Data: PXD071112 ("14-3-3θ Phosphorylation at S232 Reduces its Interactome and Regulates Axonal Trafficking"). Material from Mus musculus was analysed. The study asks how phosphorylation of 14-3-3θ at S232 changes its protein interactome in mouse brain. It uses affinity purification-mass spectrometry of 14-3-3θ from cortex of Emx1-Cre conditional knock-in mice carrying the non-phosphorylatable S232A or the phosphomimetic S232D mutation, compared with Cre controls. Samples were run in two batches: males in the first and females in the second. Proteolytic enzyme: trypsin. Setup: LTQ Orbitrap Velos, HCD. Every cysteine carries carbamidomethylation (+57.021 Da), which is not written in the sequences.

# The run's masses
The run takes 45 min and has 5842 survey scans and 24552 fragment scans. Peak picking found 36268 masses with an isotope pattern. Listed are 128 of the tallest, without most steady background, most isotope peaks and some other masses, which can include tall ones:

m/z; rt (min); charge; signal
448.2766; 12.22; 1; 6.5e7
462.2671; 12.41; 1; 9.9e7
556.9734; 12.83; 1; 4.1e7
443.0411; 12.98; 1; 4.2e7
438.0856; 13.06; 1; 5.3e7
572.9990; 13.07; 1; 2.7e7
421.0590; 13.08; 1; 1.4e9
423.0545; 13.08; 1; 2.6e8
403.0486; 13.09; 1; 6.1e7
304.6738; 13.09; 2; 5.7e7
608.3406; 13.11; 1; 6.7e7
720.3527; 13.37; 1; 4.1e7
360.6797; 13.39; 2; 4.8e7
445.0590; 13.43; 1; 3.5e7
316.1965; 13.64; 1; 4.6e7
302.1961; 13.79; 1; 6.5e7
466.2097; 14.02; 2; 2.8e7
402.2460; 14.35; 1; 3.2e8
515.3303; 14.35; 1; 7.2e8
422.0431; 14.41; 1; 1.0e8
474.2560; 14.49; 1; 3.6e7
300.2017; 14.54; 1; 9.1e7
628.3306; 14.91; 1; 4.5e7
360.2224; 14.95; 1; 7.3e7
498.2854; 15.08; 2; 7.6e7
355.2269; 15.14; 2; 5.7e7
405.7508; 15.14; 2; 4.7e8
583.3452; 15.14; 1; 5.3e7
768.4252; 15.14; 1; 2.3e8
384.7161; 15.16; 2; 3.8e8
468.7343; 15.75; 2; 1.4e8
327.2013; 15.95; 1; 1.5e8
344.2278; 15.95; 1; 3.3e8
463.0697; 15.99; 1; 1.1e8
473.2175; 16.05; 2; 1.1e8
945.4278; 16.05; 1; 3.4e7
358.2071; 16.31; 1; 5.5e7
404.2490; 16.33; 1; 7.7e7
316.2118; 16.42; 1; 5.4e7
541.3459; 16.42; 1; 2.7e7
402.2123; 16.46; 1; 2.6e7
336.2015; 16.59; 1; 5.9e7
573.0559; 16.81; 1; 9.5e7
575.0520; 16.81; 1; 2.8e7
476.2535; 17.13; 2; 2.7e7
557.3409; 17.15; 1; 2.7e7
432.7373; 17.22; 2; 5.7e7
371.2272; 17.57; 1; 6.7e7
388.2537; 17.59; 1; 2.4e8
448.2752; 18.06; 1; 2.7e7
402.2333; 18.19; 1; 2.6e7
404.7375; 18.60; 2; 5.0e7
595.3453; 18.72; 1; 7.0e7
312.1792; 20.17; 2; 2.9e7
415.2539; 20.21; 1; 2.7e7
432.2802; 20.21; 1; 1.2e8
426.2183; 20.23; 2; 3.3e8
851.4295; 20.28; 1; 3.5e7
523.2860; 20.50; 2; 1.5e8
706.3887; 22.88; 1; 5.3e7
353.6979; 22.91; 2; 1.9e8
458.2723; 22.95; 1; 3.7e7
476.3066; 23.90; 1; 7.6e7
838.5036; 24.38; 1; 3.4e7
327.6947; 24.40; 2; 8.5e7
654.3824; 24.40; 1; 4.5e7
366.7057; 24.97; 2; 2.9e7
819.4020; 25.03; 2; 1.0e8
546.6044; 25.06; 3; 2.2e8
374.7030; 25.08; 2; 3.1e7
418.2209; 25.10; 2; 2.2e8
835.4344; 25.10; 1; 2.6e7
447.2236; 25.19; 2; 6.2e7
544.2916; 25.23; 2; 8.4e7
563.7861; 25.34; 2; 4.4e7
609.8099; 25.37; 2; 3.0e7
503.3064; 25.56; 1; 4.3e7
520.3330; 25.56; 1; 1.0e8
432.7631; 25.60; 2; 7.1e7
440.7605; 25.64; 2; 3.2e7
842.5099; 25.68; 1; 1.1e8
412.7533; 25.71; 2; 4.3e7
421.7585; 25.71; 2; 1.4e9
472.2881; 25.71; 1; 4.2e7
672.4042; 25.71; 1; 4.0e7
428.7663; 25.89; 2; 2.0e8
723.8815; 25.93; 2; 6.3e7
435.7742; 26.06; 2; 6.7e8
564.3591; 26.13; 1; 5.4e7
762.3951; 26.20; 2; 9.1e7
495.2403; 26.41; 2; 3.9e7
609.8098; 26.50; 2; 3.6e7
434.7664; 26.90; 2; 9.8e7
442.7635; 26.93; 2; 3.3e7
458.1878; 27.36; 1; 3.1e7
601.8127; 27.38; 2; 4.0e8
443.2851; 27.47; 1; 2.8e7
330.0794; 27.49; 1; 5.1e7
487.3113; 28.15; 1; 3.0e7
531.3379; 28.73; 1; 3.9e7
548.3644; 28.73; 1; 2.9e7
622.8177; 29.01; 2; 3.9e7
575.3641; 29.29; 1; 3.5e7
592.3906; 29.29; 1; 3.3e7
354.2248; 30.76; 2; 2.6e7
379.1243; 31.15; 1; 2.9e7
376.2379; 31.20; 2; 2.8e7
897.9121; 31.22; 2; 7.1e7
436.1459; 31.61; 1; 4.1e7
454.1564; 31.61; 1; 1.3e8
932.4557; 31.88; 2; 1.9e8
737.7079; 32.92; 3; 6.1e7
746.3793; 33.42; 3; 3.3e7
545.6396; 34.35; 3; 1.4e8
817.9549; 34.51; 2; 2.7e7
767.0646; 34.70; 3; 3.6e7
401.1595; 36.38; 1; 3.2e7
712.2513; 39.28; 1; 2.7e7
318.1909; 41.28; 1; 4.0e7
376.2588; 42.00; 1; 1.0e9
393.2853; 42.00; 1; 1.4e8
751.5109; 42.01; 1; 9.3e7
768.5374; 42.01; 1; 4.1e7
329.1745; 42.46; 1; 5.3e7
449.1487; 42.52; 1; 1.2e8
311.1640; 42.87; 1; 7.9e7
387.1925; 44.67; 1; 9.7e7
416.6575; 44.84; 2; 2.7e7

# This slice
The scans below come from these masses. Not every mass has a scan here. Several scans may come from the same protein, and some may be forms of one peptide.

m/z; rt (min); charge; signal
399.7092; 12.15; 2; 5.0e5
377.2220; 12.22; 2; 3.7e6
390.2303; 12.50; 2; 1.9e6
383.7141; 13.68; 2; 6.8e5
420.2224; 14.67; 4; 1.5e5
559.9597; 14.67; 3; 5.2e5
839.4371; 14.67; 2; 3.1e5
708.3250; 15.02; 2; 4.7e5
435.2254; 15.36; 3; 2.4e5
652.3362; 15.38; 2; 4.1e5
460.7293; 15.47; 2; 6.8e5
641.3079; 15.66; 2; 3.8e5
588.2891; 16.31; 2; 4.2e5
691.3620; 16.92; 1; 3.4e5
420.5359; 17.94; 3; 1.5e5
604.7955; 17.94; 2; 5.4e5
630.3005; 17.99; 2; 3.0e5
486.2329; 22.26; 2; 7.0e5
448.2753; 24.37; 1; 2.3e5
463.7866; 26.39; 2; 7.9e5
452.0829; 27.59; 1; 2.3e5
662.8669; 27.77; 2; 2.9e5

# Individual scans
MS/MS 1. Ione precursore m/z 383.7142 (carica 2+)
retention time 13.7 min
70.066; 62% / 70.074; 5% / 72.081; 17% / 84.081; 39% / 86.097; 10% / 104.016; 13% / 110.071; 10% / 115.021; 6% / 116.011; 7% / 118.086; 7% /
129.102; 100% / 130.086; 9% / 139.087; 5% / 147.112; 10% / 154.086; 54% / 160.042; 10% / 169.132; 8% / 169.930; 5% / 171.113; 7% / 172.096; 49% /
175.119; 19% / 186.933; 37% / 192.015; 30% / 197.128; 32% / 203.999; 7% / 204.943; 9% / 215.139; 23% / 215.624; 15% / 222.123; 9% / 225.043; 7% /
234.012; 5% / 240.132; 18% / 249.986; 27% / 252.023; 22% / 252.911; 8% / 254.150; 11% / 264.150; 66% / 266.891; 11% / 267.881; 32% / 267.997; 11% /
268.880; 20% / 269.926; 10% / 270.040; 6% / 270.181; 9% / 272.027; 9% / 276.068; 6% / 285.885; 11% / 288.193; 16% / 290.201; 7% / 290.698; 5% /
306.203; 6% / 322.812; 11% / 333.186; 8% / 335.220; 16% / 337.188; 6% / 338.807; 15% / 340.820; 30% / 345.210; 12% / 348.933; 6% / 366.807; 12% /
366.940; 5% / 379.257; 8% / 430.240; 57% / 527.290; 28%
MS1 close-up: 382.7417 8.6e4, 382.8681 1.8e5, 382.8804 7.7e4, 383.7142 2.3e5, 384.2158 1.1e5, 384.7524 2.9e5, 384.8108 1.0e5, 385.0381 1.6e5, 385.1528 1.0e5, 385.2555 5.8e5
Candidates, best first:
- (-17.03)-QKPPTGR: 0.85
Interpreted peaks: 175.119 -> y1; 333.186 -> y3; 430.240 -> y4; 215.624 -> y4++; 527.290 -> y5; 264.150 -> y5++; 240.132 -> b2; 337.188 -> b3; 222.123 -> b2-H2O; 70.066 -> immonium P; 84.081 -> immonium K-NH3

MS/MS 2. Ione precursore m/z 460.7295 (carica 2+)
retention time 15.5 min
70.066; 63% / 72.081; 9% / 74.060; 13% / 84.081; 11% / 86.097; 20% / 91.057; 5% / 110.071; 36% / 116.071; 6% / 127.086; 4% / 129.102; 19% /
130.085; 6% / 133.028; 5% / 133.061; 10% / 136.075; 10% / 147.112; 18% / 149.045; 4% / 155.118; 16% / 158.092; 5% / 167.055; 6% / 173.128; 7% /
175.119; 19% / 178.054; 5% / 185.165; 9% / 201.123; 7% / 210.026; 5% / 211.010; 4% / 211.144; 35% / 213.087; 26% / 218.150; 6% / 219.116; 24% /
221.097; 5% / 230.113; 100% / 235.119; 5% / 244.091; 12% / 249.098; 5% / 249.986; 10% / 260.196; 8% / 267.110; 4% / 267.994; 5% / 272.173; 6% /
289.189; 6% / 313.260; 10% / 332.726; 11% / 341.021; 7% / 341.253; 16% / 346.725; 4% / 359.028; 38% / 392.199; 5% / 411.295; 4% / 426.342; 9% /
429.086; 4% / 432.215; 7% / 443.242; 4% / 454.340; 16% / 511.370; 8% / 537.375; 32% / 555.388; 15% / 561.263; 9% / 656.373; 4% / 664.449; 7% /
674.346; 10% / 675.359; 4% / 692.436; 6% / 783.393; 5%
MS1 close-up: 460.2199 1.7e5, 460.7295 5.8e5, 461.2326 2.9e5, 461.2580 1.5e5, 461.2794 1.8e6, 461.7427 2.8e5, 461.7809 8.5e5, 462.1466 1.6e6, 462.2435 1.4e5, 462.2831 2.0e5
Candidates, best first:
- M(+15.99)VLEQER: 0.90
Interpreted peaks: 175.119 -> y1; 432.215 -> y3; 561.263 -> y4; 674.346 -> y5; 158.092 -> y1-NH3; 219.116 -> a2; 72.081 -> immonium V; 86.097 -> immonium L/I

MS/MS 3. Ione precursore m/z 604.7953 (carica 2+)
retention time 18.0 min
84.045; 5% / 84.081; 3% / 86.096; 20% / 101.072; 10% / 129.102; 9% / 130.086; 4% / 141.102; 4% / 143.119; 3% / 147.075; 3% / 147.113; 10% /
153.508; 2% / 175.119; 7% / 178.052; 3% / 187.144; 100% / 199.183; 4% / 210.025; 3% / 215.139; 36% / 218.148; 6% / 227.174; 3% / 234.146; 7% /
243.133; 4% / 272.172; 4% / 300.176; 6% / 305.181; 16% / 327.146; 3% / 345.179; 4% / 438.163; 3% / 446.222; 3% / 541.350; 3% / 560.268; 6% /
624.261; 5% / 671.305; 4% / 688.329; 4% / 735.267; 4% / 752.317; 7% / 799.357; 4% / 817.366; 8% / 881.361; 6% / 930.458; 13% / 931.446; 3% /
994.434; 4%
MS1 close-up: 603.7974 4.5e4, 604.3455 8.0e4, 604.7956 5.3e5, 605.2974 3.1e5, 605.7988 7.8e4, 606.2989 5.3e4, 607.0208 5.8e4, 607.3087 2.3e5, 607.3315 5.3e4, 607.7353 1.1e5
Candidates, best first:
- TLLEQNM(+15.99)ESK: 0.99
Interpreted peaks: 147.113 -> y1; 234.146 -> y2; 624.261 -> y5; 752.317 -> y6; 881.361 -> y7; 994.434 -> y8; 215.139 -> b2; 129.102 -> y1-H2O; 130.086 -> y1-NH3; 345.179 -> y3-H2O; 446.222 -> y4-CH4SO; 560.268 -> y5-CH4SO; 817.366 -> y7-CH4SO; 187.144 -> a2; 227.174 -> internal LL; 243.133 -> internal LE; 84.045 -> immonium E-H2O; 84.081 -> immonium K-NH3; 86.096 -> immonium L/I; 101.072 -> immonium Q

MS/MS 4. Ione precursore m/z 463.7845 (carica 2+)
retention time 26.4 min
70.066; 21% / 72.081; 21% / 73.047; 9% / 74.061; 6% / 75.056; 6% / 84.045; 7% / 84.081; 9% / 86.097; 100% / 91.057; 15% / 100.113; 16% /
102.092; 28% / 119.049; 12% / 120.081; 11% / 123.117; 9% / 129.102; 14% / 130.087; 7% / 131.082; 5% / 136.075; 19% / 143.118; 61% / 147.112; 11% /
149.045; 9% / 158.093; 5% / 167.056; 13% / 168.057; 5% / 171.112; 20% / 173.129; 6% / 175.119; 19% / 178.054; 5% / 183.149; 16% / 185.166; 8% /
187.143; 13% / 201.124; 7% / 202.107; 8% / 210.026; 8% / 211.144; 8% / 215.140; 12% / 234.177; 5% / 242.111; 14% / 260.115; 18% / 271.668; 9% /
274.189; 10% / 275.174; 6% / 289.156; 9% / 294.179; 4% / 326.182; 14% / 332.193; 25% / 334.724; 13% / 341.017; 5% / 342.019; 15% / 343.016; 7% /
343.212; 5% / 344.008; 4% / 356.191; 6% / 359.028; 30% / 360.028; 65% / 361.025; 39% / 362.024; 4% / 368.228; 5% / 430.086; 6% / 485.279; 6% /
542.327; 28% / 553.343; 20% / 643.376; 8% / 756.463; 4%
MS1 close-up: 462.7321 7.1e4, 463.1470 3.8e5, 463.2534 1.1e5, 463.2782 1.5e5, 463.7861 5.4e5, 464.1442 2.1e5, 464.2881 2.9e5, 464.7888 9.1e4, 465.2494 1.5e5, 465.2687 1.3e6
Candidates, best first:
- GIITPIGGAK: 0.90
Interpreted peaks: 147.112 -> y1; 275.174 -> y3; 332.193 -> y4; 542.327 -> y6; 271.668 -> y6++; 643.376 -> y7; 756.463 -> y8; 171.112 -> b2; 129.102 -> y1-H2O; 130.087 -> y1-NH3; 201.124 -> y2-NH3; 143.118 -> a2; 70.066 -> immonium P; 74.061 -> immonium T; 84.081 -> immonium K-NH3; 86.097 -> immonium L/I

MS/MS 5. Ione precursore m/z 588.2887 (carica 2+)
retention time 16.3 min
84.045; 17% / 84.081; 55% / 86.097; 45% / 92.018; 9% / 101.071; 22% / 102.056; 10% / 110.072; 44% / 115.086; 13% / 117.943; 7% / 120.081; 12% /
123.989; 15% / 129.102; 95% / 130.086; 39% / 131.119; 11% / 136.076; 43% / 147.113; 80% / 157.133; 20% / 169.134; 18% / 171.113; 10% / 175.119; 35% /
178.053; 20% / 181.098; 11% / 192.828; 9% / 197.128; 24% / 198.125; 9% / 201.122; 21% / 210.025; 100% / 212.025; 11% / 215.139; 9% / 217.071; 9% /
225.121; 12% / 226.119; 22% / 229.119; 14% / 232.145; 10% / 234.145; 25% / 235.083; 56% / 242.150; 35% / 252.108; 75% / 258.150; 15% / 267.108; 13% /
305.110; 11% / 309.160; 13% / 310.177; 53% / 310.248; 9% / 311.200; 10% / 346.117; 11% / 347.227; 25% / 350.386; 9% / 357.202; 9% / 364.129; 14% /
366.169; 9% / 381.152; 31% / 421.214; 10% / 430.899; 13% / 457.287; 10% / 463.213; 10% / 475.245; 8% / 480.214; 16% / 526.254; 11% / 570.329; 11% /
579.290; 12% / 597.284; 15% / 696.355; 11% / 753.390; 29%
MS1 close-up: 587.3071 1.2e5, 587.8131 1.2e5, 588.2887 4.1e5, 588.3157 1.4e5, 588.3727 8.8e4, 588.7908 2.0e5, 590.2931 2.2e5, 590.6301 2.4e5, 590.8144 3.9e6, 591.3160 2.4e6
Candidates, best first:
- NHEVVASEYK: 0.99
Interpreted peaks: 147.113 -> y1; 310.177 -> y2; 526.254 -> y4; 597.284 -> y5; 696.355 -> y6; 252.108 -> b2; 381.152 -> b3; 480.214 -> b4; 579.290 -> b5; 129.102 -> y1-H2O; 130.086 -> y1-NH3; 421.214 -> y3-H2O; 235.083 -> b2-NH3; 364.129 -> b3-NH3; 84.045 -> immonium E-H2O; 84.081 -> immonium K-NH3; 102.056 -> immonium E; 110.072 -> immonium H; 136.076 -> immonium Y

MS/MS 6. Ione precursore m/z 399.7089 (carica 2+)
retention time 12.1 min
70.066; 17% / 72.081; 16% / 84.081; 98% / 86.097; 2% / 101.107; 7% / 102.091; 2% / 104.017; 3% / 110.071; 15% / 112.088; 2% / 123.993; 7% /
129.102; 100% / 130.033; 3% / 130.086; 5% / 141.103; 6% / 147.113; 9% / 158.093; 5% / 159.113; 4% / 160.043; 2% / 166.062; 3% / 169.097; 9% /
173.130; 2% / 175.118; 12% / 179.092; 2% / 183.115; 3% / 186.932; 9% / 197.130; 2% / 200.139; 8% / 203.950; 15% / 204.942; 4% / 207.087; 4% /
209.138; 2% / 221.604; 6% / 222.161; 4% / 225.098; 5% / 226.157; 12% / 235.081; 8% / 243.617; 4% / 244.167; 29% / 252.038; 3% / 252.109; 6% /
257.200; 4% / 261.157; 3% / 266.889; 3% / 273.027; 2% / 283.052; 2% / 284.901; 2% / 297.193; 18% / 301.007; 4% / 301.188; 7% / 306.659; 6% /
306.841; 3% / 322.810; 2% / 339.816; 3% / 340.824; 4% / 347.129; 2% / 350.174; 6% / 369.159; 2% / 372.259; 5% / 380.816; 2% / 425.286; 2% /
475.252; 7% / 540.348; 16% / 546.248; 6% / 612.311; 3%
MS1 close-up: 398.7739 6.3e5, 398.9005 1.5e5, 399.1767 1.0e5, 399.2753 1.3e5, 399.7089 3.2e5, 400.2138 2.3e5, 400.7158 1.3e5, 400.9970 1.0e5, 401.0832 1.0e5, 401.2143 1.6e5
Candidates, best first:
- VSHSSGPK: 0.99
Interpreted peaks: 147.113 -> y1; 244.167 -> y2; 301.188 -> y3; 475.252 -> y5; 612.311 -> y6; 306.659 -> y6++; 350.174 -> y7++; 129.102 -> y1-H2O; 130.086 -> y1-NH3; 226.157 -> y2-H2O; 169.097 -> b2-H2O; 159.113 -> a2; 70.066 -> immonium P; 72.081 -> immonium V; 84.081 -> immonium K-NH3; 101.107 -> immonium K; 110.071 -> immonium H

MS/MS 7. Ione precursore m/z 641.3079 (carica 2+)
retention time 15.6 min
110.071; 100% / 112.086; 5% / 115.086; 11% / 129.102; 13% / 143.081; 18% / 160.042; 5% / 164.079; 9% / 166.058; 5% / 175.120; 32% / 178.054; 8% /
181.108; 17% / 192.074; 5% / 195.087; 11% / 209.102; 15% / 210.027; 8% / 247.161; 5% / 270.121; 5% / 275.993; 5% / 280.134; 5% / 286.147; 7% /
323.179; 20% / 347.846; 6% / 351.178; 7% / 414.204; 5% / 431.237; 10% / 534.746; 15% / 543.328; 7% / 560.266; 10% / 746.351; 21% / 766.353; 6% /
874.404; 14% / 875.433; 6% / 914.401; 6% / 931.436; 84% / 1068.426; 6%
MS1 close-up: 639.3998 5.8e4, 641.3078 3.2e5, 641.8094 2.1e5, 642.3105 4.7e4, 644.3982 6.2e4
Candidates, best first:
- AAAHGQWEQQR: 0.99
Interpreted peaks: 175.120 -> y1; 431.237 -> y3; 746.351 -> y5; 874.404 -> y6; 931.436 -> y7; 534.746 -> y8++; 143.081 -> b2; 351.178 -> b4; 286.147 -> y2-NH3; 414.204 -> y3-NH3; 914.401 -> y7-NH3; 115.086 -> a2; 181.108 -> internal AH-CO; 195.087 -> internal HG; 209.102 -> internal AH; 110.071 -> immonium H; 112.086 -> immonium R-NH3

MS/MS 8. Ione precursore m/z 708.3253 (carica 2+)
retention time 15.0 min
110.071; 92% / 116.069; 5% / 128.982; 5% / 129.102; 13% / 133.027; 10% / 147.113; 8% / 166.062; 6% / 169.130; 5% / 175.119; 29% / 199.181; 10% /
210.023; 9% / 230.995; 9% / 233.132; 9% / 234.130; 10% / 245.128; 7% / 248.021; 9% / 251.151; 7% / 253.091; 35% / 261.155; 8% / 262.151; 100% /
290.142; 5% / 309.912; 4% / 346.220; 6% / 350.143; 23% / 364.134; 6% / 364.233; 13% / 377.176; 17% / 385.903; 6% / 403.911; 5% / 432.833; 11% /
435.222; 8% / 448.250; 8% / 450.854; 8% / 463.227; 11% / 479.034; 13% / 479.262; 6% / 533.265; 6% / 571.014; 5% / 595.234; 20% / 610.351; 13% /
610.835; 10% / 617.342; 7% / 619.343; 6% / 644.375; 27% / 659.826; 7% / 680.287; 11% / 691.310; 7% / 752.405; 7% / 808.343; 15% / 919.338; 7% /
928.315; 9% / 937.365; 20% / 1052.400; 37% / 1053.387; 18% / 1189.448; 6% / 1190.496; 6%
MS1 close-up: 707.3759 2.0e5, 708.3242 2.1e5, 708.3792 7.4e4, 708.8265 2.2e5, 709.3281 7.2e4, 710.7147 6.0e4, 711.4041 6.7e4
Candidates, best first:
- LLHDEQSTDDSR: 0.99
Interpreted peaks: 175.119 -> y1; 262.151 -> y2; 377.176 -> y3; 680.287 -> y6; 808.343 -> y7; 1052.400 -> y9; 1189.448 -> y10; 595.234 -> y10++; 364.233 -> b3; 479.262 -> b4; 245.128 -> y2-NH3; 346.220 -> b3-H2O; 199.181 -> a2; 251.151 -> internal LH; 253.091 -> internal HD; 110.071 -> immonium H

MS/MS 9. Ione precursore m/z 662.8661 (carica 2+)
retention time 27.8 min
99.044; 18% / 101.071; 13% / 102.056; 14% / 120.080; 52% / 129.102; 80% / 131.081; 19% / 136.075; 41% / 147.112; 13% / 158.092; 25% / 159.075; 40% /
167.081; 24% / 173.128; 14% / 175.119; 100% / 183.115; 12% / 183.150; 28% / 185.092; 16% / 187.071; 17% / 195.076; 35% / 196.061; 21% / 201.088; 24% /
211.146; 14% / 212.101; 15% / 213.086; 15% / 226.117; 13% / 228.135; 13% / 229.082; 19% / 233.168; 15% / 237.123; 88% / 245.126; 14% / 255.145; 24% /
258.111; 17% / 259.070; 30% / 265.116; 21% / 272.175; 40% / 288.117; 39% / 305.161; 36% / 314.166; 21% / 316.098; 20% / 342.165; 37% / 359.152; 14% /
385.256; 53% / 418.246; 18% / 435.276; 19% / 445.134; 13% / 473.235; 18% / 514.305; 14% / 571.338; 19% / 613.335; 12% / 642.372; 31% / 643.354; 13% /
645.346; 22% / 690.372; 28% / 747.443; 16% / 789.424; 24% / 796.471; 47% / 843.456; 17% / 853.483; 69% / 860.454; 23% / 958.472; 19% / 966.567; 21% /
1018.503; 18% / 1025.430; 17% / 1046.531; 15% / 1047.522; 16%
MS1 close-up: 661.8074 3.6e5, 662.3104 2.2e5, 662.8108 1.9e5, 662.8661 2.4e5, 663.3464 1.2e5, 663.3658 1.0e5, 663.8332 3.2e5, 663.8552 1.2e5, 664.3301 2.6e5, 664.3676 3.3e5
Candidates, best first:
- SAEALGPGALVSPR: 0.99
Interpreted peaks: 175.119 -> y1; 272.175 -> y2; 796.471 -> y8; 853.483 -> y9; 966.567 -> y10; 159.075 -> b2; 288.117 -> b3; 359.152 -> b4; 158.092 -> y1-NH3; 255.145 -> y2-NH3; 418.246 -> y9-H2O++; 131.081 -> a2; 212.101 -> internal GPG; 226.117 -> internal PGA; 314.166 -> internal EAL; 102.056 -> immonium E

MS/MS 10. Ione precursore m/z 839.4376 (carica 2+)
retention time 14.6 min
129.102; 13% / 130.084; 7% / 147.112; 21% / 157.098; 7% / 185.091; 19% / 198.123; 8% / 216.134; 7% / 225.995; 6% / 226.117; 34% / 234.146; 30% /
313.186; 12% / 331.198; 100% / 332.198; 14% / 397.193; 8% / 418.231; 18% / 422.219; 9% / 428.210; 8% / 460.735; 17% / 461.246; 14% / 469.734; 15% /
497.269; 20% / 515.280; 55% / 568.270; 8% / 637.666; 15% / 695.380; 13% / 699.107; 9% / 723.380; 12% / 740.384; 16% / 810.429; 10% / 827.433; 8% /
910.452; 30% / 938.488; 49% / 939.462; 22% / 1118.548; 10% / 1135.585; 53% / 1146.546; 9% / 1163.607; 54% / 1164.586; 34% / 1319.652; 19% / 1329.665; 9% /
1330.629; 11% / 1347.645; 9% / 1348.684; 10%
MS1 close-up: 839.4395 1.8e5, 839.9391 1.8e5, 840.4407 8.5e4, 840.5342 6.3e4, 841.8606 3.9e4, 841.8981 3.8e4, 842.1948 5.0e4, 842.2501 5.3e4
Candidates, best first:
- RGAHTTVSQPQPSPSK: 0.99
Interpreted peaks: 147.112 -> y1; 234.146 -> y2; 331.198 -> y3; 418.231 -> y4; 515.280 -> y5; 740.384 -> y7; 422.219 -> b4; 723.380 -> b7; 810.429 -> b8; 938.488 -> b9; 1163.607 -> b11; 129.102 -> y1-H2O; 130.084 -> y1-NH3; 216.134 -> y2-H2O; 313.186 -> y3-H2O; 497.269 -> y5-H2O; 469.734 -> y9-NH3++; 460.735 -> b9-H2O++; 1146.546 -> b11-NH3; 1329.665 -> b13-H2O; 1330.629 -> b13-NH3; 157.098 -> internal PS-CO; 185.091 -> internal PS; 198.123 -> internal QP-CO; 226.117 -> internal QP

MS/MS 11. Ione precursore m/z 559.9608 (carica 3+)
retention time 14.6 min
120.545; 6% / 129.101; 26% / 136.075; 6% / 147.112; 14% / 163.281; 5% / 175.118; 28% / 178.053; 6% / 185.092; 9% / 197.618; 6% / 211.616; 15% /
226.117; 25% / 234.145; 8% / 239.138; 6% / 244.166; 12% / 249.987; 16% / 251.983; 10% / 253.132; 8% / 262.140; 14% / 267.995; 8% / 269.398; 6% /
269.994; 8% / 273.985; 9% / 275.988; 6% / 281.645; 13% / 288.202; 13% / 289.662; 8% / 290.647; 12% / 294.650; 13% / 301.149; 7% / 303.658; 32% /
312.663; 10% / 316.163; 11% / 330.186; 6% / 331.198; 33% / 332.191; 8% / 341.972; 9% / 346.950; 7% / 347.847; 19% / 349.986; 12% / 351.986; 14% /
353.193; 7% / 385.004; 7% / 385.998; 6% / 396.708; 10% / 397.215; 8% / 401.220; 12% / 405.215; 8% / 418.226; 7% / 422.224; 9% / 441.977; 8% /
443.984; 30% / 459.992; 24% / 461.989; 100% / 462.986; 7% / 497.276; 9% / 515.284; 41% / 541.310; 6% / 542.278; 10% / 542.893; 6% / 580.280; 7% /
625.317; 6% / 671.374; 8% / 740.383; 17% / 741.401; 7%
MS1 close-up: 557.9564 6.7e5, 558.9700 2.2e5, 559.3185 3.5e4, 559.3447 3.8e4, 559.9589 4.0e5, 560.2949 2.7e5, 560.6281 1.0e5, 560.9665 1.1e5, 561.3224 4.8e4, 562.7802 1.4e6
The same neutral mass as scan 10, at another charge and at about the same time. Shared peaks include that scan's b4, y1, y2, y3, y4, y5 and y7.
Candidates, best first:
- RGAHTTVSQPQPSPSK: 0.99
Interpreted peaks: 147.112 -> y1; 234.145 -> y2; 331.198 -> y3; 418.226 -> y4; 515.284 -> y5; 740.383 -> y7; 422.224 -> b4; 211.616 -> b4++; 262.140 -> b5++; 312.663 -> b6++; 129.101 -> y1-H2O; 497.276 -> y5-H2O; 253.132 -> b5-H2O++; 303.658 -> b6-H2O++; 353.193 -> b7-H2O++; 396.708 -> b8-H2O++

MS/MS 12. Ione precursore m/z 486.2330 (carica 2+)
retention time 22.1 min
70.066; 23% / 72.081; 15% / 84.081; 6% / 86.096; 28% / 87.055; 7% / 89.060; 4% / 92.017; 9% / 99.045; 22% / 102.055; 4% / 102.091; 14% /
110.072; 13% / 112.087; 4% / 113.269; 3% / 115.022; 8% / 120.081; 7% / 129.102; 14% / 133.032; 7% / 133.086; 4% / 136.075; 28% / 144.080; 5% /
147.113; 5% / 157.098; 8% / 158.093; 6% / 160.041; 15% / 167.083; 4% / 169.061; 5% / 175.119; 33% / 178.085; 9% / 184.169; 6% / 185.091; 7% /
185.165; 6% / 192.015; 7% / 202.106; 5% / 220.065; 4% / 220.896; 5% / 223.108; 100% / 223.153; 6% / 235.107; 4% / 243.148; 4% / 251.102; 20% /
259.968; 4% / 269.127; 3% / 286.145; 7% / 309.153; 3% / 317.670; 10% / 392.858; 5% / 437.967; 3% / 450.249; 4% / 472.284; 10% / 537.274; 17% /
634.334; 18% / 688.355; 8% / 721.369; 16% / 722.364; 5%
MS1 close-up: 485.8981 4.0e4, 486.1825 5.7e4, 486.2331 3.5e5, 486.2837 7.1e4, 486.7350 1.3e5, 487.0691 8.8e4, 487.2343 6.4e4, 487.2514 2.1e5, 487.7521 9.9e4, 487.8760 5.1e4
Candidates, best first:
- SYSPSFQR: 0.98
Interpreted peaks: 175.119 -> y1; 450.249 -> y3; 537.274 -> y4; 634.334 -> y5; 317.670 -> y5++; 721.369 -> y6; 251.102 -> b2; 158.093 -> y1-NH3; 286.145 -> y2-NH3; 309.153 -> y5-NH3++; 223.108 -> a2; 157.098 -> internal SP-CO; 167.083 -> internal SP-H2O; 185.091 -> internal SP; 235.107 -> internal SF; 70.066 -> immonium P; 112.087 -> immonium R-NH3; 120.081 -> immonium F; 136.075 -> immonium Y

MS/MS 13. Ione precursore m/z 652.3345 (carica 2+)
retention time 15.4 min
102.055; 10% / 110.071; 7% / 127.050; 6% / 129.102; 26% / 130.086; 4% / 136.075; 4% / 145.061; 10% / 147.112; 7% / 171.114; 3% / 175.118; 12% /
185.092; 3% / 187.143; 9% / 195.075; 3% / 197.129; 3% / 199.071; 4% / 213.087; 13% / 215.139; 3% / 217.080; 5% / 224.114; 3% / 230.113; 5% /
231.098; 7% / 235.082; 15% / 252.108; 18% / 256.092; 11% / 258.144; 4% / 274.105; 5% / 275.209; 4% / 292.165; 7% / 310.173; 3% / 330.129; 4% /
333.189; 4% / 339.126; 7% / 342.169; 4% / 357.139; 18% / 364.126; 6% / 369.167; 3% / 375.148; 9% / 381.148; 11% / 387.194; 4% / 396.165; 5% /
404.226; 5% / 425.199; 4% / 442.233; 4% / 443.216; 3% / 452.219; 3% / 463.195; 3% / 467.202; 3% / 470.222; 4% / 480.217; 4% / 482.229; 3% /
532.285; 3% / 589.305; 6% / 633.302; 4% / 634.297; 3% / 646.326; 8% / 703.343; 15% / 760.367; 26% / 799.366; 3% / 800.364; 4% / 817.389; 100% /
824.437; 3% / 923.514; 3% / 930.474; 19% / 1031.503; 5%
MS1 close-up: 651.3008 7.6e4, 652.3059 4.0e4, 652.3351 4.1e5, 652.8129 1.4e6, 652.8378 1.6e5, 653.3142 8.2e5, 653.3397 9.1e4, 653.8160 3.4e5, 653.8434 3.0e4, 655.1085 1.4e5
Relative to scan 5, this peptide measures about 128.09 Da heavier. The peaks in common include scan 5's b2, b3, b4 and y1. Shifted by that mass: that scan's y6 to 824.437 (y7 here).
Candidates, best first:
- NHEVVASEYKK: 0.99
Interpreted peaks: 147.112 -> y1; 275.209 -> y2; 824.437 -> y7; 923.514 -> y8; 252.108 -> b2; 381.148 -> b3; 480.217 -> b4; 129.102 -> y1-H2O; 130.086 -> y1-NH3; 235.082 -> b2-NH3; 364.126 -> b3-NH3; 463.195 -> b4-NH3; 633.302 -> b6-NH3; 224.114 -> a2; 102.055 -> immonium E; 110.071 -> immonium H; 136.075 -> immonium Y
Probably mixed in: GSETLGGGGGGAAGTR/2 at m/z 652.81, with 145.061 -> b2; 175.118 -> y1; 333.189 -> y3; 375.148 -> b4; 404.226 -> y4; 589.305 -> y7; 646.326 -> y8; 703.343 -> y9; 760.367 -> y10; 817.389 -> y11; 930.474 -> y12

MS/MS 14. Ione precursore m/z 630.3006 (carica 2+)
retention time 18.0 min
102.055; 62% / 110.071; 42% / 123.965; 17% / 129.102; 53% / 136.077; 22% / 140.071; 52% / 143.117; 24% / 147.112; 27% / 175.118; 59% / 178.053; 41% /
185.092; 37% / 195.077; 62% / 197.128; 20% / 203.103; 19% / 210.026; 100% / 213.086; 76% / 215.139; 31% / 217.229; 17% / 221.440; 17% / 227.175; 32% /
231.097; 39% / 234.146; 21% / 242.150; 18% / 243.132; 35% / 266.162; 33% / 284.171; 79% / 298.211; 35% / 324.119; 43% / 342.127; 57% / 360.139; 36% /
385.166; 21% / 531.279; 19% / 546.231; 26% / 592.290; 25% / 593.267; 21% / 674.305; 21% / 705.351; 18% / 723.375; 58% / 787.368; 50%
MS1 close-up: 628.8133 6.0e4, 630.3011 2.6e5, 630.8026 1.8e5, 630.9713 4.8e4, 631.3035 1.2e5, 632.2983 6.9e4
Candidates, best first:
- ETEILQM(+15.99)DHK: 0.99
Interpreted peaks: 147.112 -> y1; 284.171 -> y2; 546.231 -> y4; 787.368 -> y6; 231.097 -> b2; 360.139 -> b3; 129.102 -> y1-H2O; 266.162 -> y2-H2O; 723.375 -> y6-CH4SO; 213.086 -> b2-H2O; 342.127 -> b3-H2O; 102.055 -> a1; 203.103 -> a2; 110.071 -> immonium H

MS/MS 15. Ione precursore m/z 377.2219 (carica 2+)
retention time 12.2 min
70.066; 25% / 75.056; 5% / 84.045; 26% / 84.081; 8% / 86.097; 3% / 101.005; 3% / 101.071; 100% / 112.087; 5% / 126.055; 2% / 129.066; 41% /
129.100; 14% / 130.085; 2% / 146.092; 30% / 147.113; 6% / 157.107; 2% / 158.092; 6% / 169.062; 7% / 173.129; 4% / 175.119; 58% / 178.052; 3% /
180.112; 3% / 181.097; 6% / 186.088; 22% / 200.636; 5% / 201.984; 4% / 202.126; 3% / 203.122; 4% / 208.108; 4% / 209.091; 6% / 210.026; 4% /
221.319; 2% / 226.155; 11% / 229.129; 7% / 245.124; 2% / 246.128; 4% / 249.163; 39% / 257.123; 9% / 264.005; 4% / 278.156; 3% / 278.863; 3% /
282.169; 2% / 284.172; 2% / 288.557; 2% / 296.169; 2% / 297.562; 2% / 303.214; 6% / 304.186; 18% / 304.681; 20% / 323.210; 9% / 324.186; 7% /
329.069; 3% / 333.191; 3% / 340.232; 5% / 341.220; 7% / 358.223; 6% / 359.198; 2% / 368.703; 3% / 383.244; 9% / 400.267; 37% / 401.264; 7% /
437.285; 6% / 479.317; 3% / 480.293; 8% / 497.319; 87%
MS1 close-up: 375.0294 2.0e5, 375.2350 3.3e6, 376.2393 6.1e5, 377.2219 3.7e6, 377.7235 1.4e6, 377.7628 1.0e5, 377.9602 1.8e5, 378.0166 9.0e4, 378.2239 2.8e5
Candidates, best first:
- QGAPKPR: 0.45
- QGAPPKR: 0.15
Interpreted peaks, taking the likeliest candidate: 175.119 -> y1; 400.267 -> y3; 497.319 -> y4; 249.163 -> y4++; 186.088 -> b2; 257.123 -> b3; 157.107 -> y1-H2O; 383.244 -> y3-NH3; 480.293 -> y4-NH3; 304.681 -> y6-NH3++; 169.062 -> b2-NH3; 101.071 -> a1; 158.092 -> a2; 229.129 -> a3; 129.066 -> internal GA; 226.155 -> internal PK; 323.210 -> internal PKP; 70.066 -> immonium P; 84.045 -> immonium Q-NH3; 84.081 -> immonium K-NH3; 112.087 -> immonium R-NH3

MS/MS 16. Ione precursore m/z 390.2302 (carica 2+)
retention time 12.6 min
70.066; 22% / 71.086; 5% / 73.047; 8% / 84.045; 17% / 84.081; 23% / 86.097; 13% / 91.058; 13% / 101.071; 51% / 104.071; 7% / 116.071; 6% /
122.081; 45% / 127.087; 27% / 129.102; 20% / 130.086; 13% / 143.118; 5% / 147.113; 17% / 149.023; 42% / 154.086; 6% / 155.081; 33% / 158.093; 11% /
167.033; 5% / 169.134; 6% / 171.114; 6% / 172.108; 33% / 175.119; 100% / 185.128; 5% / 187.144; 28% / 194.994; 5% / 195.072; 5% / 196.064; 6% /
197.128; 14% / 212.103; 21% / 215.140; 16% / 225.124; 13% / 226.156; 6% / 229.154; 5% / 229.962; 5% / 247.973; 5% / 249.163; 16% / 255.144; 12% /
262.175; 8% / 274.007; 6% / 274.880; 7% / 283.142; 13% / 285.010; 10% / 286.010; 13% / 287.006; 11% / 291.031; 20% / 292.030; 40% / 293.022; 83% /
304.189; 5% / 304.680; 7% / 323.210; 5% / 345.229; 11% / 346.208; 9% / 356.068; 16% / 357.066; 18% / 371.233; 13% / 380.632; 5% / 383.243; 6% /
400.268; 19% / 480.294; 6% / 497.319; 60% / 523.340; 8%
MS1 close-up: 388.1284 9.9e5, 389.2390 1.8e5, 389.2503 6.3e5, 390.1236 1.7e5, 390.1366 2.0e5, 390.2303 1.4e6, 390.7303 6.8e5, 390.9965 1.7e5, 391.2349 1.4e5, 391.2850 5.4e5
Candidates, best first:
- PGQPPKR: 0.60
Interpreted peaks: 175.119 -> y1; 400.268 -> y3; 497.319 -> y4; 249.163 -> y4++; 155.081 -> b2; 283.142 -> b3; 158.093 -> y1-NH3; 383.243 -> y3-NH3; 480.294 -> y4-NH3; 304.680 -> y5-NH3++; 127.087 -> a2; 255.144 -> a3; 323.210 -> internal PPK; 70.066 -> immonium P; 84.045 -> immonium Q-NH3; 84.081 -> immonium K-NH3; 101.071 -> immonium Q

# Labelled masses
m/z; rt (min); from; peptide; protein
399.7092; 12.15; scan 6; VSHSSGPK; Arhgap23
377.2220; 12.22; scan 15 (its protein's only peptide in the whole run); QGAPKPR (only a guess); Xab2, if the peptide is right (rests on one peptide)
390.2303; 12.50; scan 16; PGQPPKR (uncertain); -
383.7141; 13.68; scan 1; (-17.03)-QKPPTGR; Arhgap23
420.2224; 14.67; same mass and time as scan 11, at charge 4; RGAHTTVSQPQPSPSK; Nckipsd
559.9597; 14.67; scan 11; RGAHTTVSQPQPSPSK; Nckipsd
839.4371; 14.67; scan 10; RGAHTTVSQPQPSPSK; Nckipsd
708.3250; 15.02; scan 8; LLHDEQSTDDSR; Ccdc88a
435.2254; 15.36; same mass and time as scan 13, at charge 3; NHEVVASEYKK; Ccdc88a
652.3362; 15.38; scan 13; NHEVVASEYKK; Ccdc88a
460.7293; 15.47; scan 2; M(+15.99)VLEQER; Kif5b
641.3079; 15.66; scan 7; AAAHGQWEQQR; Ccdc177
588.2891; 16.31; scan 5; NHEVVASEYK; Ccdc88a
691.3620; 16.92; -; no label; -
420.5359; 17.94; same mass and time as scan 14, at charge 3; ETEILQM(+15.99)DHK; Ccdc88a
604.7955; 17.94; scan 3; TLLEQNM(+15.99)ESK; Ccdc88a
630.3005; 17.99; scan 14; ETEILQM(+15.99)DHK; Ccdc88a
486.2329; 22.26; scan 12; SYSPSFQR; Arhgap23
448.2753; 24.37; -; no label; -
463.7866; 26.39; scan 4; GIITPIGGAK; Kif21b
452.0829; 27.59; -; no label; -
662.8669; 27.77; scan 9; SAEALGPGALVSPR; Arhgap23

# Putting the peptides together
- Scans 1, 6, 9 and 12: 4 peptides of Rho GTPase-activating protein 23 (Arhgap23, Q69ZH9). These scans cover residues 361-374, 419-426, 491-497 and 828-835 of its 1483 residues.
- Scans 3, 5, 8, 13 and 14: 5 peptides of Girdin (Ccdc88a, Q5SNZ0). These scans cover residues 942-953, 1232-1242, 1260-1269 and 1340-1349 of its 1873 residues.